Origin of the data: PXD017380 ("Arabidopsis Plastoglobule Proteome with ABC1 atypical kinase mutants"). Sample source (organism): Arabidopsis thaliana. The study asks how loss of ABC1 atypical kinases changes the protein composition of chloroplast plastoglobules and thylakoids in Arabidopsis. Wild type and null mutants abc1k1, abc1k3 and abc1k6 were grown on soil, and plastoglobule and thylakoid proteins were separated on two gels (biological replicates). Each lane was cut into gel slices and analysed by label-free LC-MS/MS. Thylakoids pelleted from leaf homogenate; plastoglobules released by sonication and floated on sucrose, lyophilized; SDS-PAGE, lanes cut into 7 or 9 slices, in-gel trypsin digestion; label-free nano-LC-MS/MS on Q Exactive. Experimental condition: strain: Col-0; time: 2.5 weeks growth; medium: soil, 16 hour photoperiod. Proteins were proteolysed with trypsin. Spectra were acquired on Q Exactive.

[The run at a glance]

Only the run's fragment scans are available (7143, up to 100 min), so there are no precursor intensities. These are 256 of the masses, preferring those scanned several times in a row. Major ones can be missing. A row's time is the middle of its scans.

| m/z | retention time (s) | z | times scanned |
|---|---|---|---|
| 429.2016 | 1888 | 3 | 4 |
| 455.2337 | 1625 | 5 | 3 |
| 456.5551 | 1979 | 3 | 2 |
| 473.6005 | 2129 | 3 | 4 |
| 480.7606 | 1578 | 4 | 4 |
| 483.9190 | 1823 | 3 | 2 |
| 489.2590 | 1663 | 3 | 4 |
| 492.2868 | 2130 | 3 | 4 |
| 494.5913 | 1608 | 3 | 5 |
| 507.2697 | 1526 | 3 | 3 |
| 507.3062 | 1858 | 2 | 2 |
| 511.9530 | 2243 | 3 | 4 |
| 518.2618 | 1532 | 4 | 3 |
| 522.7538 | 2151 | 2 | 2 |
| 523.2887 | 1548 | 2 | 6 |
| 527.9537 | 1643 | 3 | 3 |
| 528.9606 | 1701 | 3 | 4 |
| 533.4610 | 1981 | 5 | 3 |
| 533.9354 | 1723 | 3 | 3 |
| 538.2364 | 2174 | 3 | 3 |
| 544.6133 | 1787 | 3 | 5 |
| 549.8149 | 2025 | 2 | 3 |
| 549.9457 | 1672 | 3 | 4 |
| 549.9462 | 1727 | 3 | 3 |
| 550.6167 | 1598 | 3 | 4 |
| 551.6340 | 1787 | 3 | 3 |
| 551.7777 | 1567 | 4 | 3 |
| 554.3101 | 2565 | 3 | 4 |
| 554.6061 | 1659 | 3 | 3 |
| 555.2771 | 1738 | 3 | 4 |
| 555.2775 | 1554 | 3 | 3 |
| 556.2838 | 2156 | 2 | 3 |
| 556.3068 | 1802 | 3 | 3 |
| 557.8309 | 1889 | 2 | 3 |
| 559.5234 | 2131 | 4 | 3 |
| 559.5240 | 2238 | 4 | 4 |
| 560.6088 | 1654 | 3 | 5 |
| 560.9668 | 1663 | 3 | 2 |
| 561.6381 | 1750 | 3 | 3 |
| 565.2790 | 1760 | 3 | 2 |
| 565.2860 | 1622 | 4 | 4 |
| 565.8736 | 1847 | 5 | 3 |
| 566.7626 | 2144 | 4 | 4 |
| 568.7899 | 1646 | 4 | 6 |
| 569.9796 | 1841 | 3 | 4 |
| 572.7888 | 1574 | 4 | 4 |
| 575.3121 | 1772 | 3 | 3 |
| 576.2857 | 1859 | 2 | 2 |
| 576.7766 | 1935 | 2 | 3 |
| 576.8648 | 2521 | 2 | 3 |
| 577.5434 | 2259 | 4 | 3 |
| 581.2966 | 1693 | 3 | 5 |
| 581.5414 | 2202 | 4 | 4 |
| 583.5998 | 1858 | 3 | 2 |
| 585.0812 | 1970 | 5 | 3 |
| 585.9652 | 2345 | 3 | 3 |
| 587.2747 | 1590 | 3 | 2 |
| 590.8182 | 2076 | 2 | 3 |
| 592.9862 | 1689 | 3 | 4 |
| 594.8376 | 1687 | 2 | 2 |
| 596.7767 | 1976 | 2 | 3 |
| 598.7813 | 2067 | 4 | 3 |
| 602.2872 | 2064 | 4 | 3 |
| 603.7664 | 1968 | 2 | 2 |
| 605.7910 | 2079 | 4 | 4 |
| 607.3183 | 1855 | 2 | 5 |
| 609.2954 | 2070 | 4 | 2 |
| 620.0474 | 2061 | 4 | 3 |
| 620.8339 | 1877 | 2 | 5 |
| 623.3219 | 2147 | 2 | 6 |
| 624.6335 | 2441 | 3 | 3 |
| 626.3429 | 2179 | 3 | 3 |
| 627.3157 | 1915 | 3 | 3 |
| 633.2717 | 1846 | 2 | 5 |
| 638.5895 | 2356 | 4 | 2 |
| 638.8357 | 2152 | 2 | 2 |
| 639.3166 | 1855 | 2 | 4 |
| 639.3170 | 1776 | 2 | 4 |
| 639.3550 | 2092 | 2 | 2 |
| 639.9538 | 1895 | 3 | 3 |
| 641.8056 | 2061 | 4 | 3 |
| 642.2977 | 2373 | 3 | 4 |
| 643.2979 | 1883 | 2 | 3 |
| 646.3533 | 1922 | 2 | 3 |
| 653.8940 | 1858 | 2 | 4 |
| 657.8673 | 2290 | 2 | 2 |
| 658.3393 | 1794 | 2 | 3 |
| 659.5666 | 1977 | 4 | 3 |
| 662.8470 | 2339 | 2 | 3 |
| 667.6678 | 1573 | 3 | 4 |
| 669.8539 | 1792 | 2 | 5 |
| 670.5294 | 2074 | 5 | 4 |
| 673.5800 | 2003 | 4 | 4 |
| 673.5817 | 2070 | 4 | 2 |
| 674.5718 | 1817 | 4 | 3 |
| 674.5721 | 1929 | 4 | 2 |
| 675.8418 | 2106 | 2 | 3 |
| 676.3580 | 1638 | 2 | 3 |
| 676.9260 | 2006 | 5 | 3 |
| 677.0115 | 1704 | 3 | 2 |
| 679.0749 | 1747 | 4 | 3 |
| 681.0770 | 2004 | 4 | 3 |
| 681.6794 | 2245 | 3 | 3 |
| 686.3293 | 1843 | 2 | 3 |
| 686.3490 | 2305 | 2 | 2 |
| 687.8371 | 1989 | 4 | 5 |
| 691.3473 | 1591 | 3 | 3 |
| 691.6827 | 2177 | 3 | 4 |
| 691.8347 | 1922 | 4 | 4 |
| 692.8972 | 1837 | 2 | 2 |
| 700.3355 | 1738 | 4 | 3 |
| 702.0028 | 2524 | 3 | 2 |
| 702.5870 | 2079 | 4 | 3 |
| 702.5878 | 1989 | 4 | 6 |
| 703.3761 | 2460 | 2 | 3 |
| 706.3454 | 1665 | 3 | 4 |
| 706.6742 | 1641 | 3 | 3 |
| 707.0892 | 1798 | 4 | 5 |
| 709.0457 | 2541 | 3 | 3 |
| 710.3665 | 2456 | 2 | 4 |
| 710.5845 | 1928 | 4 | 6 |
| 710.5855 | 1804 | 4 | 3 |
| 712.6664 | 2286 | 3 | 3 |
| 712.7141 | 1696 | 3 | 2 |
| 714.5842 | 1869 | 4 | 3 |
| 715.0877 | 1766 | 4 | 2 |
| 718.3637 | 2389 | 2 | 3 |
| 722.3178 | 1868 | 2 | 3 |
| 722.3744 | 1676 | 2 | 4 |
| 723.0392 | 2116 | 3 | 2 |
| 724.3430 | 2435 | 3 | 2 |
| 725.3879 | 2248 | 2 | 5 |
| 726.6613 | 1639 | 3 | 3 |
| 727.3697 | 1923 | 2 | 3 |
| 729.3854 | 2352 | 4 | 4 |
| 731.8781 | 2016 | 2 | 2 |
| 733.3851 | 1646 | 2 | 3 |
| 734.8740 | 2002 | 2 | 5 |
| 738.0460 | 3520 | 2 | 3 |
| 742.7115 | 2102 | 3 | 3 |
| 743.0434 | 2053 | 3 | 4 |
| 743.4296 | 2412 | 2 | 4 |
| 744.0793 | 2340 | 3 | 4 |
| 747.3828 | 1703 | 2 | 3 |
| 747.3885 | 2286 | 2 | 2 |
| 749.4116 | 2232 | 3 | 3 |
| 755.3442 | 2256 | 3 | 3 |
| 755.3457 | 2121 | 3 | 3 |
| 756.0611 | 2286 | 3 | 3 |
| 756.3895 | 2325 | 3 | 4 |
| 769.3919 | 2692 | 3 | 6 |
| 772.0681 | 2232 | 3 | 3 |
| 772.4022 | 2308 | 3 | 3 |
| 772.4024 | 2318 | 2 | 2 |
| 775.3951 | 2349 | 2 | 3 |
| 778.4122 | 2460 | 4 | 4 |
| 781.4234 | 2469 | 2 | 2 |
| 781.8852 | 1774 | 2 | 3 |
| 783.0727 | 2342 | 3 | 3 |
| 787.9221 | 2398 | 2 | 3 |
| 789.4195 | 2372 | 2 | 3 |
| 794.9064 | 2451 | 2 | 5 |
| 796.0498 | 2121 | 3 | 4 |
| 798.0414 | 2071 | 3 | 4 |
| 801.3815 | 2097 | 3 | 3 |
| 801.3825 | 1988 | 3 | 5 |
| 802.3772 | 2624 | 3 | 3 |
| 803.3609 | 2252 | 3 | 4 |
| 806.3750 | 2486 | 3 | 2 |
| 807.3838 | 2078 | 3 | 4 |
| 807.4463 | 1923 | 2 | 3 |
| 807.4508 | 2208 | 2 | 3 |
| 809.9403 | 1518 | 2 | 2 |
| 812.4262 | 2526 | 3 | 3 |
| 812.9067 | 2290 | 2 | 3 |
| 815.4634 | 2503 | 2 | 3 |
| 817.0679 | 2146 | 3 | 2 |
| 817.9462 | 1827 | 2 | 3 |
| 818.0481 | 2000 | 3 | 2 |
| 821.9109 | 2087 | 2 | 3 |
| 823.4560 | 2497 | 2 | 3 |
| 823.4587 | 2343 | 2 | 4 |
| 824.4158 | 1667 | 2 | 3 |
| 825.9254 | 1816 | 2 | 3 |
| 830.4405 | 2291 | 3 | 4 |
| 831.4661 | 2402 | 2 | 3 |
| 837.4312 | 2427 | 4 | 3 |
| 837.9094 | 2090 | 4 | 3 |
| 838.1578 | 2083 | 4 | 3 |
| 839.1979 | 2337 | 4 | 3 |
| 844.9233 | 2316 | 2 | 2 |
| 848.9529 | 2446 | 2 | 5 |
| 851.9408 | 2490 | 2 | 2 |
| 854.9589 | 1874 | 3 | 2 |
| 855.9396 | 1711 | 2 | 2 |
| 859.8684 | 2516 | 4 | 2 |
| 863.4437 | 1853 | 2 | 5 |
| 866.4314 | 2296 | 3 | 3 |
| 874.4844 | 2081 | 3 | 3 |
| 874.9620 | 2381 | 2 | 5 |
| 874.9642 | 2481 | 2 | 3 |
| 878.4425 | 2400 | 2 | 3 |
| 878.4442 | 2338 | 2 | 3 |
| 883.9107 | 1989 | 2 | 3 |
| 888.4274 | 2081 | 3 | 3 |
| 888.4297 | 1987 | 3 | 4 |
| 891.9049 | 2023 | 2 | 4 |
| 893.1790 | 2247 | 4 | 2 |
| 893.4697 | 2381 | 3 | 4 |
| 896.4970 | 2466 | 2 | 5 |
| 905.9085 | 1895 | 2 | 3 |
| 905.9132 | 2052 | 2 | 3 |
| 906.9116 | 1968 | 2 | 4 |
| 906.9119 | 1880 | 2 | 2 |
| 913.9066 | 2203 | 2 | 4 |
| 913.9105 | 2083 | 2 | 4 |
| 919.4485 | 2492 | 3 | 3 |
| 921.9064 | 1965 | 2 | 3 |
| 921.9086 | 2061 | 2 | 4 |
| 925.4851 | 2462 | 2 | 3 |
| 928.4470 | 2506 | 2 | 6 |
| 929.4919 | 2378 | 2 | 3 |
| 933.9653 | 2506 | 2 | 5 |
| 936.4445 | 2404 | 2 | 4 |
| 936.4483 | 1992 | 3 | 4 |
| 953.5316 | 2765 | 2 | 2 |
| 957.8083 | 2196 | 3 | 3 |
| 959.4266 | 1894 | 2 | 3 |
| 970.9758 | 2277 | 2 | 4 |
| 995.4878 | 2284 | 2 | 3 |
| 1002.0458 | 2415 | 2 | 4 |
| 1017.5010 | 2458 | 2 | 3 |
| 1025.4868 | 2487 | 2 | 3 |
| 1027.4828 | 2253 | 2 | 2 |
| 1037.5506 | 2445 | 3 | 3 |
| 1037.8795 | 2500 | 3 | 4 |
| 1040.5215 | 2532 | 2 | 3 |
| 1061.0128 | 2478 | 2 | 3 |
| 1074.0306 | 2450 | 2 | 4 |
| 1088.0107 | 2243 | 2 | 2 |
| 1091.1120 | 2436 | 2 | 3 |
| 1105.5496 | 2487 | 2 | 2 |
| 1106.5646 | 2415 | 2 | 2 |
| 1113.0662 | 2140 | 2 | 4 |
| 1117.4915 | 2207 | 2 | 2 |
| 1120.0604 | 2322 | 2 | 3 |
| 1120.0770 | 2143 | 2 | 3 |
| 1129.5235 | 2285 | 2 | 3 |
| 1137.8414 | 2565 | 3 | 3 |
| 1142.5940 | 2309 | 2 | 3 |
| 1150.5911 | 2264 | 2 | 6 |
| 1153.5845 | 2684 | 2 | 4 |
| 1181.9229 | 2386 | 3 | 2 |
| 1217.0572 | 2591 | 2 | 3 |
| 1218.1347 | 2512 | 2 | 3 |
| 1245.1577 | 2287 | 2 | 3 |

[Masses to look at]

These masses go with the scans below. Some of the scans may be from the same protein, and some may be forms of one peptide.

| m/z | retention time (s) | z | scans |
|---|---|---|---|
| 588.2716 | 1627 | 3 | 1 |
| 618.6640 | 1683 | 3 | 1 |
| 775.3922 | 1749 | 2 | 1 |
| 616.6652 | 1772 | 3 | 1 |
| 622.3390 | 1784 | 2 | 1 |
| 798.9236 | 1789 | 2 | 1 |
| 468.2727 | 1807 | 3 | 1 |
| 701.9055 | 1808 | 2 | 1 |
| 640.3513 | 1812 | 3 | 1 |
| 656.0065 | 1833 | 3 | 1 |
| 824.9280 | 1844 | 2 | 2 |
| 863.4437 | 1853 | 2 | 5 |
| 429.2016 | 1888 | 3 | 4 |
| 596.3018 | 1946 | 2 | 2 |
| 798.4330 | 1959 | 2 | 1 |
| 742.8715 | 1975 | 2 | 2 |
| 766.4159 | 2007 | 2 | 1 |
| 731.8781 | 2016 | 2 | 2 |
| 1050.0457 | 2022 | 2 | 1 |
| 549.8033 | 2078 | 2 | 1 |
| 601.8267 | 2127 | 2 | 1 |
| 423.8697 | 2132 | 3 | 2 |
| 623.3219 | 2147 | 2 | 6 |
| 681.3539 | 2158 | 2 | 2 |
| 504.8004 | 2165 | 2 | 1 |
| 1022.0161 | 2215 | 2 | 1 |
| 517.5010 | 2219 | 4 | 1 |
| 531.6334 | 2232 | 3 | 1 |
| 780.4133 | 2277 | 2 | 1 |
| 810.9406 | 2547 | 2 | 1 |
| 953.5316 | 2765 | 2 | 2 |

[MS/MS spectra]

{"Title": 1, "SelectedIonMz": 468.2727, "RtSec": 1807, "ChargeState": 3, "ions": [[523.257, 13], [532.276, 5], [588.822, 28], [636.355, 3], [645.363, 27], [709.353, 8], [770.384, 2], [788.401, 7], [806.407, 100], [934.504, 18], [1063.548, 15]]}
Assignment: ILLEKPWTSTSK
Confidence in the match: very strong
Identified fragments: 709.353 y6, 806.407 y7 +P, 934.504 y8 +K, 1063.548 y9 +E, 532.276 y9++, 588.822 y10++ +L, 645.363 y11++ +L, 788.401 y7-H2O, 636.355 y11-H2O++

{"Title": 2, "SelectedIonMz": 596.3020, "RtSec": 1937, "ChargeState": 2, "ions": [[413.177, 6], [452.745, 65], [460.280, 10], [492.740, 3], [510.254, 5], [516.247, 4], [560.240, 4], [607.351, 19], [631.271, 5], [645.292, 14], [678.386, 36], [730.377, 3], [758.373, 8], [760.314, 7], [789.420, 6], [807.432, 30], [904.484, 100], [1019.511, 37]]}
Assignment: ATDPEAFAELK
Confidence in the match: very strong
Identified fragments: 460.280 y4, 607.351 y5 +F, 678.386 y6 +A, 807.432 y7 +E, 904.484 y8 +P, 452.745 y8++, 1019.511 y9 +D, 789.420 y7-H2O, 516.247 internal-PEAFA, 645.292 internal-PEAFAE

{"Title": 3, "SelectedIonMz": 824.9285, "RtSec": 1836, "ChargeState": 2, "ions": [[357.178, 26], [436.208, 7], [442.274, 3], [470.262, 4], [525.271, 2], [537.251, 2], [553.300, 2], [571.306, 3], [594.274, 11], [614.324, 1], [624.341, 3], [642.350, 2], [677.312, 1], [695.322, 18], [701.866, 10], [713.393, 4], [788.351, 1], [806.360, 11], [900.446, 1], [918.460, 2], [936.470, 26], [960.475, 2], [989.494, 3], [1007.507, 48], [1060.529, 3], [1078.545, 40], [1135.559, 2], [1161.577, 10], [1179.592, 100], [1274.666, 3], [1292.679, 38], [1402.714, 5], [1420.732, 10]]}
Assignment: VEQITAALQTGTSSDK
Confidence in the match: very strong
Identified fragments: 436.208 y4, 537.251 y5 +T, 594.274 y6 +G, 695.322 y7 +T, 936.470 y9 +LQ, 1007.507 y10 +A, 1078.545 y11 +A, 1179.592 y12 +T, 1292.679 y13 +I, 1420.732 y14 +Q, 357.178 b3 +VEQ, 470.262 b4 +I, 571.306 b5 +T, 642.350 b6 +A, 713.393 b7 +A, 677.312 y7-H2O, 806.360 y8-NH3, 918.460 y9-H2O, 989.494 y10-H2O, 1060.529 y11-H2O, 1161.577 y12-H2O, 1274.666 y13-H2O, 1402.714 y14-H2O, 701.866 y14-H2O++, 553.300 b5-H2O, 624.341 b6-H2O

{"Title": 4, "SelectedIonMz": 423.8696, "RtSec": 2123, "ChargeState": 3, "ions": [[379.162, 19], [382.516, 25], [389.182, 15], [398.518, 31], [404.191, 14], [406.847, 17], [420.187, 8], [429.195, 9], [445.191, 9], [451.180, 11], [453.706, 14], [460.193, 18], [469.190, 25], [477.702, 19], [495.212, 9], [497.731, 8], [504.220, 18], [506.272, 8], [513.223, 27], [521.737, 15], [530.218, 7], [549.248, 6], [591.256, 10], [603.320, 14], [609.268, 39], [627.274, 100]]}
Assignment: NIANMVPPFDK and an aluminium ion in place of three protons (+23.958 Da), position not fixed by the fragments
Confidence in the match: weak
Identified fragments: 530.218 y4, 627.274 y5 +P, 429.195 y7++ +MV, 521.737 y9++ +AN, 609.268 y5-H2O, 420.187 y7-H2O++, 477.702 y8-NH3++, 513.223 y9-NH3++

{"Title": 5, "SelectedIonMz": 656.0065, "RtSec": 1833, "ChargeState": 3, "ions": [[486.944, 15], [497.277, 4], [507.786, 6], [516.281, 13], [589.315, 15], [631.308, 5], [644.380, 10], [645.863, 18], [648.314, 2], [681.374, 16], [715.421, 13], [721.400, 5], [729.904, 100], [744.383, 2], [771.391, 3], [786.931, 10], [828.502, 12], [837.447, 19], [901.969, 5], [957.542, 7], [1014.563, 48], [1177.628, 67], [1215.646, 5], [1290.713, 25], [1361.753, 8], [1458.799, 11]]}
Assignment: YETNPALYGELAKGQSPK
Confidence in the match: very strong
Identified fragments: 516.281 y5, 644.380 y6 +K, 715.421 y7 +A, 828.502 y8 +L, 957.542 y9 +E, 1014.563 y10 +G, 507.786 y10++, 1177.628 y11 +Y, 589.315 y11++, 1290.713 y12 +L, 645.863 y12++, 1361.753 y13 +A, 681.374 y13++, 1458.799 y14 +P, 729.904 y14++, 786.931 y15++ +N, 837.447 y16++ +T, 901.969 y17++ +E, 721.400 y14-NH3++, 631.308 internal-PALYGE

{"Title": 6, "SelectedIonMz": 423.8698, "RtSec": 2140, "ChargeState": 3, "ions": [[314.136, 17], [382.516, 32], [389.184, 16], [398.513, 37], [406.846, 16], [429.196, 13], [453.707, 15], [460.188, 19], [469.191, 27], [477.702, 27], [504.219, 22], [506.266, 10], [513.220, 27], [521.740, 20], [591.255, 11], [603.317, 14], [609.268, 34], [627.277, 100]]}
Assignment: none found

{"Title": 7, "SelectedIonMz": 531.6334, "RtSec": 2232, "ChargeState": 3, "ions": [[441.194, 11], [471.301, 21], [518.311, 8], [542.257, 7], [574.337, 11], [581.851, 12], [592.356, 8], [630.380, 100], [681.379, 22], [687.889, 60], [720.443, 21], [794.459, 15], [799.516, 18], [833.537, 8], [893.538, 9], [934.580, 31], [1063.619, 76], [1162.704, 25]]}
Assignment: AFDPVETIKQGFIK
Confidence in the match: very strong
Identified fragments: 592.356 y5, 720.443 y6 +K, 833.537 y7 +I, 934.580 y8 +T, 1063.619 y9 +E, 1162.704 y10 +V, 581.851 y10++, 630.380 y11++ +P, 687.889 y12++ +D

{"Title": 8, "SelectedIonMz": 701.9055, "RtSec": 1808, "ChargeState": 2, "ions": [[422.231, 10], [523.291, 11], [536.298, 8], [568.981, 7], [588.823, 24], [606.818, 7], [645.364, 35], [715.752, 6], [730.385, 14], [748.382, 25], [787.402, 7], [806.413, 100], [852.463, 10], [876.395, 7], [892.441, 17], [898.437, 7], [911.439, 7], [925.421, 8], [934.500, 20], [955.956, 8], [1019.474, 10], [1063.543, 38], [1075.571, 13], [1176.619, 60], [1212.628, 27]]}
Same neutral mass as scan 1, at another charge and at about the same time. The peaks in common include scan 1's y7, y8, y9, y10++ and y11++.
Assignment: ILLEKPWTSTSK
Confidence in the match: very strong
Identified fragments: 422.231 y4, 806.413 y7 +PWT, 934.500 y8 +K, 1063.543 y9 +E, 1176.619 y10 +L, 588.823 y10++, 645.364 y11++ +L

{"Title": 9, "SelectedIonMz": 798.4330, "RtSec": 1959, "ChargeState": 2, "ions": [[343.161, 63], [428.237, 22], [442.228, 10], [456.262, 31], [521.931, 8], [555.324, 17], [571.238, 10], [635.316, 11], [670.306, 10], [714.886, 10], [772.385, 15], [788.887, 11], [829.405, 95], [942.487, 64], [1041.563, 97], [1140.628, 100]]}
Assignment: VENIVVIGHSACGGIK
Confidence in the match: strong
Identified fragments: 635.316 y7, 772.385 y8 +H, 829.405 y9 +G, 942.487 y10 +I, 1041.563 y11 +V, 1140.628 y12 +V, 343.161 b3 +VEN, 555.324 b5 +IV

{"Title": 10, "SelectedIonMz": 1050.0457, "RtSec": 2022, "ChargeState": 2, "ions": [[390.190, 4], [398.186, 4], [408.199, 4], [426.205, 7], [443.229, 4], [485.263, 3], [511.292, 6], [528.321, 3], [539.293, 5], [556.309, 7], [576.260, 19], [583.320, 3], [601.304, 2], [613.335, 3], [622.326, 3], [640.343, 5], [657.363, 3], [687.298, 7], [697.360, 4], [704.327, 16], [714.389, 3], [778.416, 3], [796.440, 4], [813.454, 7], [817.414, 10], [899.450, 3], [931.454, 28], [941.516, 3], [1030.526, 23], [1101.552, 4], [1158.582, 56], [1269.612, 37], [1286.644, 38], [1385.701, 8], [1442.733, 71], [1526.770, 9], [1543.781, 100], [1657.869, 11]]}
Assignment: AGISNLTGVQGAVNIQGEDQK
Confidence in the match: very strong
Identified fragments: 576.260 y5, 704.327 y6 +Q, 817.414 y7 +I, 931.454 y8 +N, 1030.526 y9 +V, 1101.552 y10 +A, 1158.582 y11 +G, 1286.644 y12 +Q, 1385.701 y13 +V, 1442.733 y14 +G, 1543.781 y15 +T, 443.229 b5, 556.309 b6 +L, 657.363 b7 +T, 714.389 b8 +G, 813.454 b9 +V, 941.516 b10 +Q, 687.298 y6-NH3, 1269.612 y12-NH3, 1526.770 y15-NH3, 426.205 b5-NH3, 539.293 b6-NH3, 640.343 b7-NH3, 697.360 b8-NH3, 528.321 a6

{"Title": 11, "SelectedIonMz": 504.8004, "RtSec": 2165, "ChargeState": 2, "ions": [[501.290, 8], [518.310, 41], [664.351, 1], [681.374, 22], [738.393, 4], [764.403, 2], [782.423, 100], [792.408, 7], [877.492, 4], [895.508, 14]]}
Assignment: LLTYPFVR
Confidence in the match: very strong
Identified fragments: 518.310 y4, 681.374 y5 +Y, 782.423 y6 +T, 895.508 y7 +L, 501.290 y4-NH3, 664.351 y5-NH3, 764.403 y6-H2O, 877.492 y7-H2O

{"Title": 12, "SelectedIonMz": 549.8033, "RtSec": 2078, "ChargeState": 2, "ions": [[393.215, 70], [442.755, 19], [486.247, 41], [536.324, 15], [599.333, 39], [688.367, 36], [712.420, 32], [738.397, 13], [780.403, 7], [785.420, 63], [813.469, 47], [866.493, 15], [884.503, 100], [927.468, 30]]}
Assignment: DVATILHW[+15.9949]K
Confidence in the match: weak
Lower-ranked matches: DVATILH[+15.9949]WK, very weak
Identified fragments (top candidate): 486.247 y3 +HW[+15.9949]K, 599.333 y4 +L, 712.420 y5 +I, 813.469 y6 +T, 884.503 y7 +A, 442.755 y7++, 866.493 y7-H2O

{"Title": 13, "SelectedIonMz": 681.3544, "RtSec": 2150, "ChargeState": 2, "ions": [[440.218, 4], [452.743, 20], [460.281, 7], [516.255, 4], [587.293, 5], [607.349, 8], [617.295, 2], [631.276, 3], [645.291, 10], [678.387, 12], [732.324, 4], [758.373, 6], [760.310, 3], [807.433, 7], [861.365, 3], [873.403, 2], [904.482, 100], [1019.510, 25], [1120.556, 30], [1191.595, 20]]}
Relative to scan 2, this peptide measures about 170.10 Da heavier. The peaks in common include that scan's y4, y5, y6, y7, y8, y8++ and y9.
Assignment: GLATDPEAFAELK
Confidence in the match: very strong
Identified fragments: 460.281 y4, 607.349 y5 +F, 678.387 y6 +A, 807.433 y7 +E, 904.482 y8 +P, 452.743 y8++, 1019.510 y9 +D, 1120.556 y10 +T, 1191.595 y11 +A, 587.293 y11-H2O++, 440.218 b5-H2O, 645.291 internal-PEAFAE

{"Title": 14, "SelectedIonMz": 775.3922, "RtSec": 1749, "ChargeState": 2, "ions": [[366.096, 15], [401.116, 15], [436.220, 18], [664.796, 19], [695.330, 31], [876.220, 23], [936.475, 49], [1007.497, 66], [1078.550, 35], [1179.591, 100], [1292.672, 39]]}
Compared with scan 3, this peptide measures about 99.07 Da lighter. Shared peaks include that scan's y7, y9, y10, y11, y12 and y13.
Assignment: EQITAALQTGTSSDK
Confidence in the match: strong
Identified fragments: 695.330 y7, 936.475 y9 +LQ, 1007.497 y10 +A, 1078.550 y11 +A, 1179.591 y12 +T, 1292.672 y13 +I

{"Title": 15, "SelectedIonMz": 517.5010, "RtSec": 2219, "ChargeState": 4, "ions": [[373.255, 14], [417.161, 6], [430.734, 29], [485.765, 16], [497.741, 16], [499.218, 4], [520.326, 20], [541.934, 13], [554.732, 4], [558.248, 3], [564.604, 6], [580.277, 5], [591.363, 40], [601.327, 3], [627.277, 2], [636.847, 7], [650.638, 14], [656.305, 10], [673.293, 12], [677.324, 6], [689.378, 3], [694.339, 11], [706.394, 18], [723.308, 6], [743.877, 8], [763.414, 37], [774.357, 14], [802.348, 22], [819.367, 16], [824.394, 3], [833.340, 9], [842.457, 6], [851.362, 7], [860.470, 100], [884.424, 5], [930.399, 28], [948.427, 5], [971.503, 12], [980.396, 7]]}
Assignment: VC[+57.0215]PSHVLDFQPGDAFVVR with an aluminium ion in place of three protons (+23.958 Da) (unlocalised)
Confidence in the match: strong
Identified fragments: 373.255 y3 +VVR, 520.326 y4 +F, 591.363 y5 +A, 706.394 y6 +D, 763.414 y7 +G, 860.470 y8 +P, 430.734 y8++, 694.339 y12++, 743.877 y13++ +V, 541.934 y14+++ +H, 689.378 y6-NH3, 842.457 y8-H2O, 971.503 y9-NH3, 485.765 y9-H2O++, 499.218 internal-VLD[+23.9581]F, 673.293 internal-PSHVLD[+23.9581]

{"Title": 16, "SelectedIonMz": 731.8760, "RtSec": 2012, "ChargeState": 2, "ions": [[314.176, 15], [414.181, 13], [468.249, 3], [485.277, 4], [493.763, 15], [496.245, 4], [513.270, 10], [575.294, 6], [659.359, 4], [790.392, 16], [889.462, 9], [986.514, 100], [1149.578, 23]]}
Assignment: AEIYPVMQNEIR
Confidence in the match: strong
Identified fragments: 659.359 y5, 790.392 y6 +M, 889.462 y7 +V, 986.514 y8 +P, 493.763 y8++, 1149.578 y9 +Y, 575.294 y9++, 314.176 b3 +AEI

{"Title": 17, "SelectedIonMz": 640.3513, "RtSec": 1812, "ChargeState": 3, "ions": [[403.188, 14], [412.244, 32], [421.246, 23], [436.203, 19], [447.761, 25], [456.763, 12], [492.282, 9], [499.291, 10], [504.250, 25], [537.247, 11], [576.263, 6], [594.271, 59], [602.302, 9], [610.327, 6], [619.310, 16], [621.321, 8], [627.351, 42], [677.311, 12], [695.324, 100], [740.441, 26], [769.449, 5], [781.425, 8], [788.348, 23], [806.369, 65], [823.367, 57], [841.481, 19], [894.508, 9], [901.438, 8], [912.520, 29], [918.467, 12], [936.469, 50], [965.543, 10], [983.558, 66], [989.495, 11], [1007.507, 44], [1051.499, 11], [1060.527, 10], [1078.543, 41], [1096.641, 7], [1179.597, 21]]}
Relative to scan 3, this peptide measures about 270.19 Da heavier. The peaks in common include that scan's y4, y6, y7, y9, y10, y11 and y12. Shifted by that mass: that scan's b4 to 740.441 (b7 here), b5 to 841.481 (b8 here), b6 to 912.520 (b9 here).
Assignment: AAKVEQITAALQTGTSSDK
Confidence in the match: strong
Identified fragments: 436.203 y4, 594.271 y6 +GT, 695.324 y7 +T, 936.469 y9 +LQ, 1007.507 y10 +A, 1078.543 y11 +A, 1179.597 y12 +T, 499.291 b5, 627.351 b6 +Q, 740.441 b7 +I, 841.481 b8 +T, 421.246 b8++, 912.520 b9 +A, 456.763 b9++, 983.558 b10 +A, 492.282 b10++, 1096.641 b11 +L, 576.263 y6-H2O, 677.311 y7-H2O, 403.188 y8-H2O++, 918.467 y9-H2O, 989.495 y10-H2O, 1060.527 y11-H2O, 610.327 b6-NH3, 412.244 b8-H2O++, 894.508 b9-H2O, 447.761 b9-H2O++, 965.543 b10-H2O

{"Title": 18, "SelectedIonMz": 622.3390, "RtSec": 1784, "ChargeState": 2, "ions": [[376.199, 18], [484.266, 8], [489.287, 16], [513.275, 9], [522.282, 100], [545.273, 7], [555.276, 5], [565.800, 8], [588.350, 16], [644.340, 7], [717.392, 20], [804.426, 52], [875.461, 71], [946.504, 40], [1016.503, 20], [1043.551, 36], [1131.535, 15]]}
Assignment: LSPAASEVLGSGR
Confidence in the match: very strong
Identified fragments: 376.199 y4, 489.287 y5 +L, 588.350 y6 +V, 717.392 y7 +E, 804.426 y8 +S, 875.461 y9 +A, 946.504 y10 +A, 1043.551 y11 +P, 522.282 y11++, 565.800 y12++ +S, 513.275 y11-H2O++
Probable co-eluting peptide: IDGSDIVSEGPR [z=2] - 545.273 y5, 644.340 y6, 1016.503 y10, 1131.535 y11

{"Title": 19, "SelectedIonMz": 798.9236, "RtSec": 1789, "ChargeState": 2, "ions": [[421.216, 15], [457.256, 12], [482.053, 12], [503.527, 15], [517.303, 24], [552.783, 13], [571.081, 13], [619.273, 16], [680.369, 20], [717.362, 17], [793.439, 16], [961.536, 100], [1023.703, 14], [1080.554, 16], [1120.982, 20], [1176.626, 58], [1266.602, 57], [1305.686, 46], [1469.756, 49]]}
Assignment: KYETNPALYGELAK
Confidence in the match: very strong
Identified fragments: 517.303 y5, 680.369 y6 +Y, 793.439 y7 +L, 961.536 y9 +PA, 1176.626 y11 +TN, 1305.686 y12 +E, 421.216 b3 +KYE, 1080.554 b9, 1266.602 b11 +GE, 619.273 b5-NH3, 717.362 b13-NH3++

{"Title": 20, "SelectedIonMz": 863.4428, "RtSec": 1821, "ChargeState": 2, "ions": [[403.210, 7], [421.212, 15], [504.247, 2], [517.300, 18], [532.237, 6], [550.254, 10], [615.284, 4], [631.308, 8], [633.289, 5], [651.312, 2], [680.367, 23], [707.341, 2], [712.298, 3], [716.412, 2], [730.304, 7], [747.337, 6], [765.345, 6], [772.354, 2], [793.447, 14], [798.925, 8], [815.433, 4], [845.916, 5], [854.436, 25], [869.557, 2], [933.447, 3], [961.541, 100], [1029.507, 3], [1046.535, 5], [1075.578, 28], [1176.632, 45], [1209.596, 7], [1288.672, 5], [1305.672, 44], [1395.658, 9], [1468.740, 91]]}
Against scan 19, the neutral mass is about 129.04 Da heavier. Recurring here: that scan's y5, y6, y7, y9, y11 and y12. Shifted by that mass: scan 19's b3 to 550.254 (b4 here), b9 to 1209.596 (b10 here), b11 to 1395.658 (b12 here).
Assignment: EKYETNPALYGELAK
Confidence in the match: very strong
Identified fragments: 517.300 y5, 680.367 y6 +Y, 793.447 y7 +L, 961.541 y9 +PA, 1075.578 y10 +N, 1176.632 y11 +T, 1305.672 y12 +E, 1468.740 y13 +Y, 798.925 y14++ +K, 421.212 b3 +EKY, 550.254 b4 +E, 651.312 b5 +T, 765.345 b6 +N, 933.447 b8 +PA, 1046.535 b9 +L, 1209.596 b10 +Y, 1395.658 b12 +GE, 1288.672 y12-NH3, 532.237 b4-H2O, 633.289 b5-H2O, 747.337 b6-H2O, 1029.507 b9-NH3, 854.436 p-H2O++, 631.308 internal-PALYGE

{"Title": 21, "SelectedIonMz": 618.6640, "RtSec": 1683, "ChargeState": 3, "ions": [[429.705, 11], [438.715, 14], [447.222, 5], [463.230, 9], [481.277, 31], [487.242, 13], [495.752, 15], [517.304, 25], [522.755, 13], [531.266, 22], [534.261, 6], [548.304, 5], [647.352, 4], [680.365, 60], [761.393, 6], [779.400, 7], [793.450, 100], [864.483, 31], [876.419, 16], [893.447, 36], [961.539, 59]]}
Relative to scan 20, the neutral mass is about 128.10 Da heavier. Recurring here: that scan's y5, y6, y7 and y9. Shifted by that mass: that scan's b5 to 779.400 (b6 here), b6 to 893.447 (b7 here).
Assignment: KEKYETNPALYGELAK
Confidence in the match: strong
Identified fragments: 517.304 y5, 680.365 y6 +Y, 793.450 y7 +L, 864.483 y8 +A, 961.539 y9 +P, 481.277 y9++, 779.400 b6, 893.447 b7 +N, 447.222 b7++, 495.752 b8++ +P, 531.266 b9++ +A, 761.393 b6-H2O, 876.419 b7-NH3, 438.715 b7-NH3++, 487.242 b8-NH3++, 522.755 b9-NH3++

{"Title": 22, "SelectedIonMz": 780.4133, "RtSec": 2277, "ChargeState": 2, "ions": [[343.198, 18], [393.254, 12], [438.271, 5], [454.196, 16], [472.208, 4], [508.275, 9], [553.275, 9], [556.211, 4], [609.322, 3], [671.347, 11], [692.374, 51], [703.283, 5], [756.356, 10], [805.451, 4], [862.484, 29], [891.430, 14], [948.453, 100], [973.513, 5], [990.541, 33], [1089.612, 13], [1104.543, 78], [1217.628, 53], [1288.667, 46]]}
Assignment: GTLALK[+27.9949]GGYYDFVK
Confidence in the match: strong
Identified fragments: 393.254 y3 +FVK, 508.275 y4 +D, 671.347 y5 +Y, 891.430 y7 +GY, 948.453 y8 +G, 1104.543 y9 +K[+27.9949], 1217.628 y10 +L, 609.322 y10++, 1288.667 y11 +A, 343.198 b4, 692.374 y12-H2O++, 438.271 b5-H2O

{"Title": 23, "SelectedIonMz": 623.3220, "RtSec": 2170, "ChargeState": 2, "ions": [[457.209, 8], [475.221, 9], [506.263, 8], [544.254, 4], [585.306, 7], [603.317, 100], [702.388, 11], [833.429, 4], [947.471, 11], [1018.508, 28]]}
Assignment: NIANMVPPFDK
Confidence in the match: very strong
Identified fragments: 506.263 y4, 603.317 y5 +P, 702.388 y6 +V, 833.429 y7 +M, 947.471 y8 +N, 1018.508 y9 +A, 544.254 b5, 585.306 y5-H2O, 457.209 internal-PPFD

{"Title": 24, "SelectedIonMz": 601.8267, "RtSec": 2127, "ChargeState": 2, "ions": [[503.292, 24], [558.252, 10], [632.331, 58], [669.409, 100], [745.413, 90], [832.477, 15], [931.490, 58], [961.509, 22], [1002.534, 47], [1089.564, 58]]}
Assignment: LSAWIEEINK
Confidence in the match: very strong
Identified fragments: 503.292 y4, 632.331 y5 +E, 745.413 y6 +I, 931.490 y7 +W, 1002.534 y8 +A, 1089.564 y9 +S

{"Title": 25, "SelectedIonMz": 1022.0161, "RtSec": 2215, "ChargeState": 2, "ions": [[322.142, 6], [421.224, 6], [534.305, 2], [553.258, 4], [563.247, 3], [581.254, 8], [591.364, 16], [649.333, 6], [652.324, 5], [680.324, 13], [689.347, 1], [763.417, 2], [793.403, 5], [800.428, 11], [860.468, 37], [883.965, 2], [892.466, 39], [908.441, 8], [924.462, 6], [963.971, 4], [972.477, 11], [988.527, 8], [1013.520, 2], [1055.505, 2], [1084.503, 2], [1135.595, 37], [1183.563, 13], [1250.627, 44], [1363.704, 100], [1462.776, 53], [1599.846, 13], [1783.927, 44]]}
Against scan 15, the neutral mass is about 23.96 Da lighter. The peaks in common include scan 15's y5, y7 and y8.
Assignment: VC[+57.0215]PSHVLDFQPGDAFVVR
Confidence in the match: very strong
Identified fragments: 591.364 y5, 763.417 y7 +GD, 860.468 y8 +P, 988.527 y9 +Q, 1135.595 y10 +F, 1250.627 y11 +D, 1363.704 y12 +L, 1462.776 y13 +V, 1599.846 y14 +H, 800.428 y14++, 1783.927 y16 +PS, 892.466 y16++, 972.477 y17++ +C[+57.0215], 581.254 b5, 680.324 b6 +V, 793.403 b7 +L, 908.441 b8 +D, 1055.505 b9 +F, 1183.563 b10 +Q, 963.971 y17-NH3++, 563.247 b5-H2O, 553.258 a5, 652.324 a6, 421.224 internal-PSHV, 534.305 internal-PSHVL, 649.333 internal-PSHVLD

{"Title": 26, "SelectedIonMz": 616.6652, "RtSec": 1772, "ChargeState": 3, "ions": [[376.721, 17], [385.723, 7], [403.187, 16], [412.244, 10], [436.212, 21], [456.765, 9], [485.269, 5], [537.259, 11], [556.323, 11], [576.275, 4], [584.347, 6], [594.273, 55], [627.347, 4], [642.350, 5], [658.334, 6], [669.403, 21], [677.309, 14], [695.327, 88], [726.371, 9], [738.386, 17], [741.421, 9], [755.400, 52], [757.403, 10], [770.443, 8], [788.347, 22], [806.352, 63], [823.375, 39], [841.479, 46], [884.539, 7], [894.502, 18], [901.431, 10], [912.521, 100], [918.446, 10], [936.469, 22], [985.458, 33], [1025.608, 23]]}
Compared with scan 17, this peptide measures about 71.06 Da lighter. Shared peaks include scan 17's y4, y6, y7 and y9. Moved by the same mass, divided by the ion's charge: scan 17's b8++ to 385.723 (b7++ here), b9 to 841.479 (b8 here).
Assignment: AKVEQITAALQTGTSSDK
Confidence in the match: very strong
Identified fragments: 436.212 y4, 537.259 y5 +T, 594.273 y6 +G, 695.327 y7 +T, 823.375 y8 +Q, 936.469 y9 +L, 556.323 b5, 669.403 b6 +I, 770.443 b7 +T, 385.723 b7++, 841.479 b8 +A, 912.521 b9 +A, 456.765 b9++, 1025.608 b10 +L, 576.275 y6-H2O, 677.309 y7-H2O, 806.352 y8-NH3, 403.187 y8-H2O++, 918.446 y9-H2O, 376.721 b7-H2O++, 412.244 b8-H2O++, 894.502 b9-H2O, 741.421 b15-H2O++

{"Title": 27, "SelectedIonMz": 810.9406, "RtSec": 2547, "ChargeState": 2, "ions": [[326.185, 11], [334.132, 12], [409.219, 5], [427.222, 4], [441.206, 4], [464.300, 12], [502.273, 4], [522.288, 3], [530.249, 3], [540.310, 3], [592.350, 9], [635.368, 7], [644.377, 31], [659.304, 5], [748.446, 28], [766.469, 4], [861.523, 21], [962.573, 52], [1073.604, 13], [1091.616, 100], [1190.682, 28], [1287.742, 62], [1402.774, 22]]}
Relative to scan 7, the neutral mass is about 27.99 Da heavier. Shared peaks include that scan's y5. Shifted by that mass: scan 7's y6 to 748.446, y7 to 861.523, y8 to 962.573, y9 to 1091.616, y10 to 1190.682.
Assignment: AFDPVETIK[+27.9949]QGFIK
Confidence in the match: strong
Identified fragments: 592.350 y5, 748.446 y6 +K[+27.9949], 861.523 y7 +I, 962.573 y8 +T, 1091.616 y9 +E, 1190.682 y10 +V, 1287.742 y11 +P, 644.377 y11++, 1402.774 y12 +D, 659.304 b6, 1073.604 y9-H2O, 635.368 y11-H2O++, 427.222 internal-PVET, 540.310 internal-PVETI

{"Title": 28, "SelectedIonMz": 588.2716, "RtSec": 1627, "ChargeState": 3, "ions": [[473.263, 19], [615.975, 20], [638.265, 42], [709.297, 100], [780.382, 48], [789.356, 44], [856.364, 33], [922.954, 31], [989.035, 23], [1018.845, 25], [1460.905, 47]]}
Assignment: unidentified

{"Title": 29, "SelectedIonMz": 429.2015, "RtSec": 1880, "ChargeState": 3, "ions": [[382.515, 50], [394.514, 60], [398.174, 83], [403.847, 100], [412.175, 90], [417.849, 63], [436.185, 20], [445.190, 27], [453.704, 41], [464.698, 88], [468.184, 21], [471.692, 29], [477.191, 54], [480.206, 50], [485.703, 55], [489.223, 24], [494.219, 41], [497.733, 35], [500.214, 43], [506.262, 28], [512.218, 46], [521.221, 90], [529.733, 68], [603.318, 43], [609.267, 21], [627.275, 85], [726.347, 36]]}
Assignment: NIANM[+15.9949]VPPFDK + an aluminium ion in place of three protons (+23.958 Da) (site open)
Confidence in the match: weak
Identified fragments: 627.275 y5, 726.347 y6 +V, 494.219 y8++ +NM[+15.9949], 529.733 y9++ +A, 512.218 y4-H2O, 609.267 y5-H2O, 485.703 y8-NH3++, 497.733 y9-CH4SO++, 521.221 y9-NH3++

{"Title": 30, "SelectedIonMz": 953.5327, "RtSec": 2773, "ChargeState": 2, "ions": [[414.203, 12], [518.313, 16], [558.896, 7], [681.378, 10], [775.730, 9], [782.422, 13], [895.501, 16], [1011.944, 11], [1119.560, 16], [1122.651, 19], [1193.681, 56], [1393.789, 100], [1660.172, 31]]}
Compared with scan 11, this peptide measures about 897.46 Da heavier. The peaks in common include that scan's y4, y5, y6 and y7.
Assignment: EAVNVSLANLLTYPFVR
Confidence in the match: very strong
Identified fragments: 518.313 y4, 681.378 y5 +Y, 782.422 y6 +T, 895.501 y7 +L, 1122.651 y9 +NL, 1193.681 y10 +A, 1393.789 y12 +SL, 414.203 b4

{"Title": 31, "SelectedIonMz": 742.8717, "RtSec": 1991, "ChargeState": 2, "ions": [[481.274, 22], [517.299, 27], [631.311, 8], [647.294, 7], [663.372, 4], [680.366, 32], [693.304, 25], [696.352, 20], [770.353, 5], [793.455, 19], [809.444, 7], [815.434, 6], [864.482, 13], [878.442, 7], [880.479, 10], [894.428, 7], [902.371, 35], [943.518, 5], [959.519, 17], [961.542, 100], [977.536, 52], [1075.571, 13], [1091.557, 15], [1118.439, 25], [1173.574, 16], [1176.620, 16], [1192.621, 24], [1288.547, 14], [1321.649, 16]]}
Assignment: YETNP[+15.9949]ALYGELAK
Confidence in the match: weak
Identified fragments: 517.299 y5, 680.366 y6 +Y, 793.455 y7 +L, 864.482 y8 +A, 977.536 y9 +P[+15.9949], 1091.557 y10 +N, 1192.621 y11 +T, 1321.649 y12 +E, 959.519 y9-H2O

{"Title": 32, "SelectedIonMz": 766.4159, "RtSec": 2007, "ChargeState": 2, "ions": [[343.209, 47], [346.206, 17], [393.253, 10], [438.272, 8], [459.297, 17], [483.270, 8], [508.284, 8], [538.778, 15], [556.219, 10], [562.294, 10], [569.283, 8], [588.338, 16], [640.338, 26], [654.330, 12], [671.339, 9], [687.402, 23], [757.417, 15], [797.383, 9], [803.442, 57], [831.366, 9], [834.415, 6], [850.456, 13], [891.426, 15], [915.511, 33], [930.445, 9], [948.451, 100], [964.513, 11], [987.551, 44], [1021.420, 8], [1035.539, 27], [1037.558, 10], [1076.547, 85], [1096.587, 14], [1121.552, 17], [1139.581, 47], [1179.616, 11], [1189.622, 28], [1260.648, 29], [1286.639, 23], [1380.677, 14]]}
Compared with scan 22, the neutral mass is about 27.99 Da lighter. The peaks in common include that scan's y3, y4, y5, y7 and y8. Shifted by that mass: that scan's y9 to 1076.547, y10 to 1189.622, y11 to 1260.648.
Assignment: GTLALKGGYYDFVK
Confidence in the match: very strong
Identified fragments: 393.253 y3 +FVK, 508.284 y4 +D, 671.339 y5 +Y, 834.415 y6 +Y, 891.426 y7 +G, 948.451 y8 +G, 1076.547 y9 +K, 538.778 y9++, 1189.622 y10 +L, 1260.648 y11 +A, 1139.581 b11, 1286.639 b12 +F, 930.445 y8-H2O, 438.272 b5-H2O, 1121.552 b11-H2O, 757.417 p-H2O++

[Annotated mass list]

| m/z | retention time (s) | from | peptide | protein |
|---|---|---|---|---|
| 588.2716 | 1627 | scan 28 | unlabelled | - |
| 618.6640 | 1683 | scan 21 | KEKYETNPALYGELAK | BCA1 (or a close relative) |
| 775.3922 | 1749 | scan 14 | EQITAALQTGTSSDK | BCA1 |
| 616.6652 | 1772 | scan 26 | AKVEQITAALQTGTSSDK | BCA1 |
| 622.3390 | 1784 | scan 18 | LSPAASEVLGSGR | LHCB1.1 (or a close relative) |
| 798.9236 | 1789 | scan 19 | KYETNPALYGELAK | BCA1 (or a close relative) |
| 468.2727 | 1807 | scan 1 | ILLEKPWTSTSK | APX6 |
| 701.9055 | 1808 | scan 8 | ILLEKPWTSTSK | APX6 |
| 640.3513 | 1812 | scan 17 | AAKVEQITAALQTGTSSDK | BCA1 |
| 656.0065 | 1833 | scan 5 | YETNPALYGELAKGQSPK | BCA1 (or a close relative) |
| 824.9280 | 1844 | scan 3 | VEQITAALQTGTSSDK | BCA1 |
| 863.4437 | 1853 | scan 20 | EKYETNPALYGELAK | BCA1 (or a close relative) |
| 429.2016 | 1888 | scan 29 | NIANM[+15.9949]VPPFDK + an aluminium ion in place of three protons (+23.958 Da) (site open) (only a guess) | BCA1 (or a close relative), if the peptide is right |
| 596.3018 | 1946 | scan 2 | ATDPEAFAELK | LHCB1.1 (or a close relative) |
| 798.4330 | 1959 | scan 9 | VENIVVIGHSACGGIK | BCA1 (or a close relative) |
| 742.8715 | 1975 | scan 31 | YETNP[+15.9949]ALYGELAK (only a guess) | BCA1 (or a close relative), if the peptide is right |
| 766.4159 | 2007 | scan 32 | GTLALKGGYYDFVK | BCA1 |
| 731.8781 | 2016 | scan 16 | AEIYPVMQNEIR | APX6 |
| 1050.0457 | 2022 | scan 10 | AGISNLTGVQGAVNIQGEDQK | CFBP1 |
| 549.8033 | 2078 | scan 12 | DVATILHW[+15.9949]K (only a guess) | BCA1, if the peptide is right |
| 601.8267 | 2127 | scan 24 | LSAWIEEINK | GSTL3 |
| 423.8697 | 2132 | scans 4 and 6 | NIANMVPPFDK, carrying an aluminium ion in place of three protons (+23.958 Da) at an undetermined site (only a guess) | BCA1 (or a close relative), if the peptide is right |
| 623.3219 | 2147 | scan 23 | NIANMVPPFDK | BCA1 (or a close relative) |
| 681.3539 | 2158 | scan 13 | GLATDPEAFAELK | LHCB1.1 (or a close relative) |
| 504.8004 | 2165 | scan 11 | LLTYPFVR | BCA1 (or a close relative) |
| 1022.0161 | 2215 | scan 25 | VC[+57.0215]PSHVLDFQPGDAFVVR | BCA1 |
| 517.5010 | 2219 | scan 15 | VC[+57.0215]PSHVLDFQPGDAFVVR plus an aluminium ion in place of three protons (+23.958 Da), site not determined | BCA1 |
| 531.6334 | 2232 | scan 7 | AFDPVETIKQGFIK | BCA1 |
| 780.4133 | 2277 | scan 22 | GTLALK[+27.9949]GGYYDFVK | BCA1 |
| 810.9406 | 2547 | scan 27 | AFDPVETIK[+27.9949]QGFIK | BCA1 |
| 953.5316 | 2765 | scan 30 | EAVNVSLANLLTYPFVR | BCA1 (or a close relative) |

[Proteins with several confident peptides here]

- Scans 1, 8 and 16: 2 peptides of Putative L-ascorbate peroxidase 6 (APX6, Q8GY91). These scans cover residues 95-106 and 264-275 of its 329 residues.
- Scans 2, 13 and 18: 3 peptides of Chlorophyll a-b binding protein 2, chloroplastic (LHCB1.1, P0CJ48). These scans cover residues 20-32 and 200-212 of its 267 residues. Each could also come from a close relative.
- Scans 3, 5, 7, 9, 11, 14, 15, 17, 19, 20, 21, 22, 23, 25, 26, 27, 30 and 32: 15 peptides of Beta carbonic anhydrase 1, chloroplastic (BCA1, P27140). These scans cover residues 105-123, 125-138, 141-161, 172-200, 219-234, 283-299 and 305-318 of its 347 residues. 8 of the peptides could also come from a close relative. Scans 4, 12, 29 and 31 may belong here too.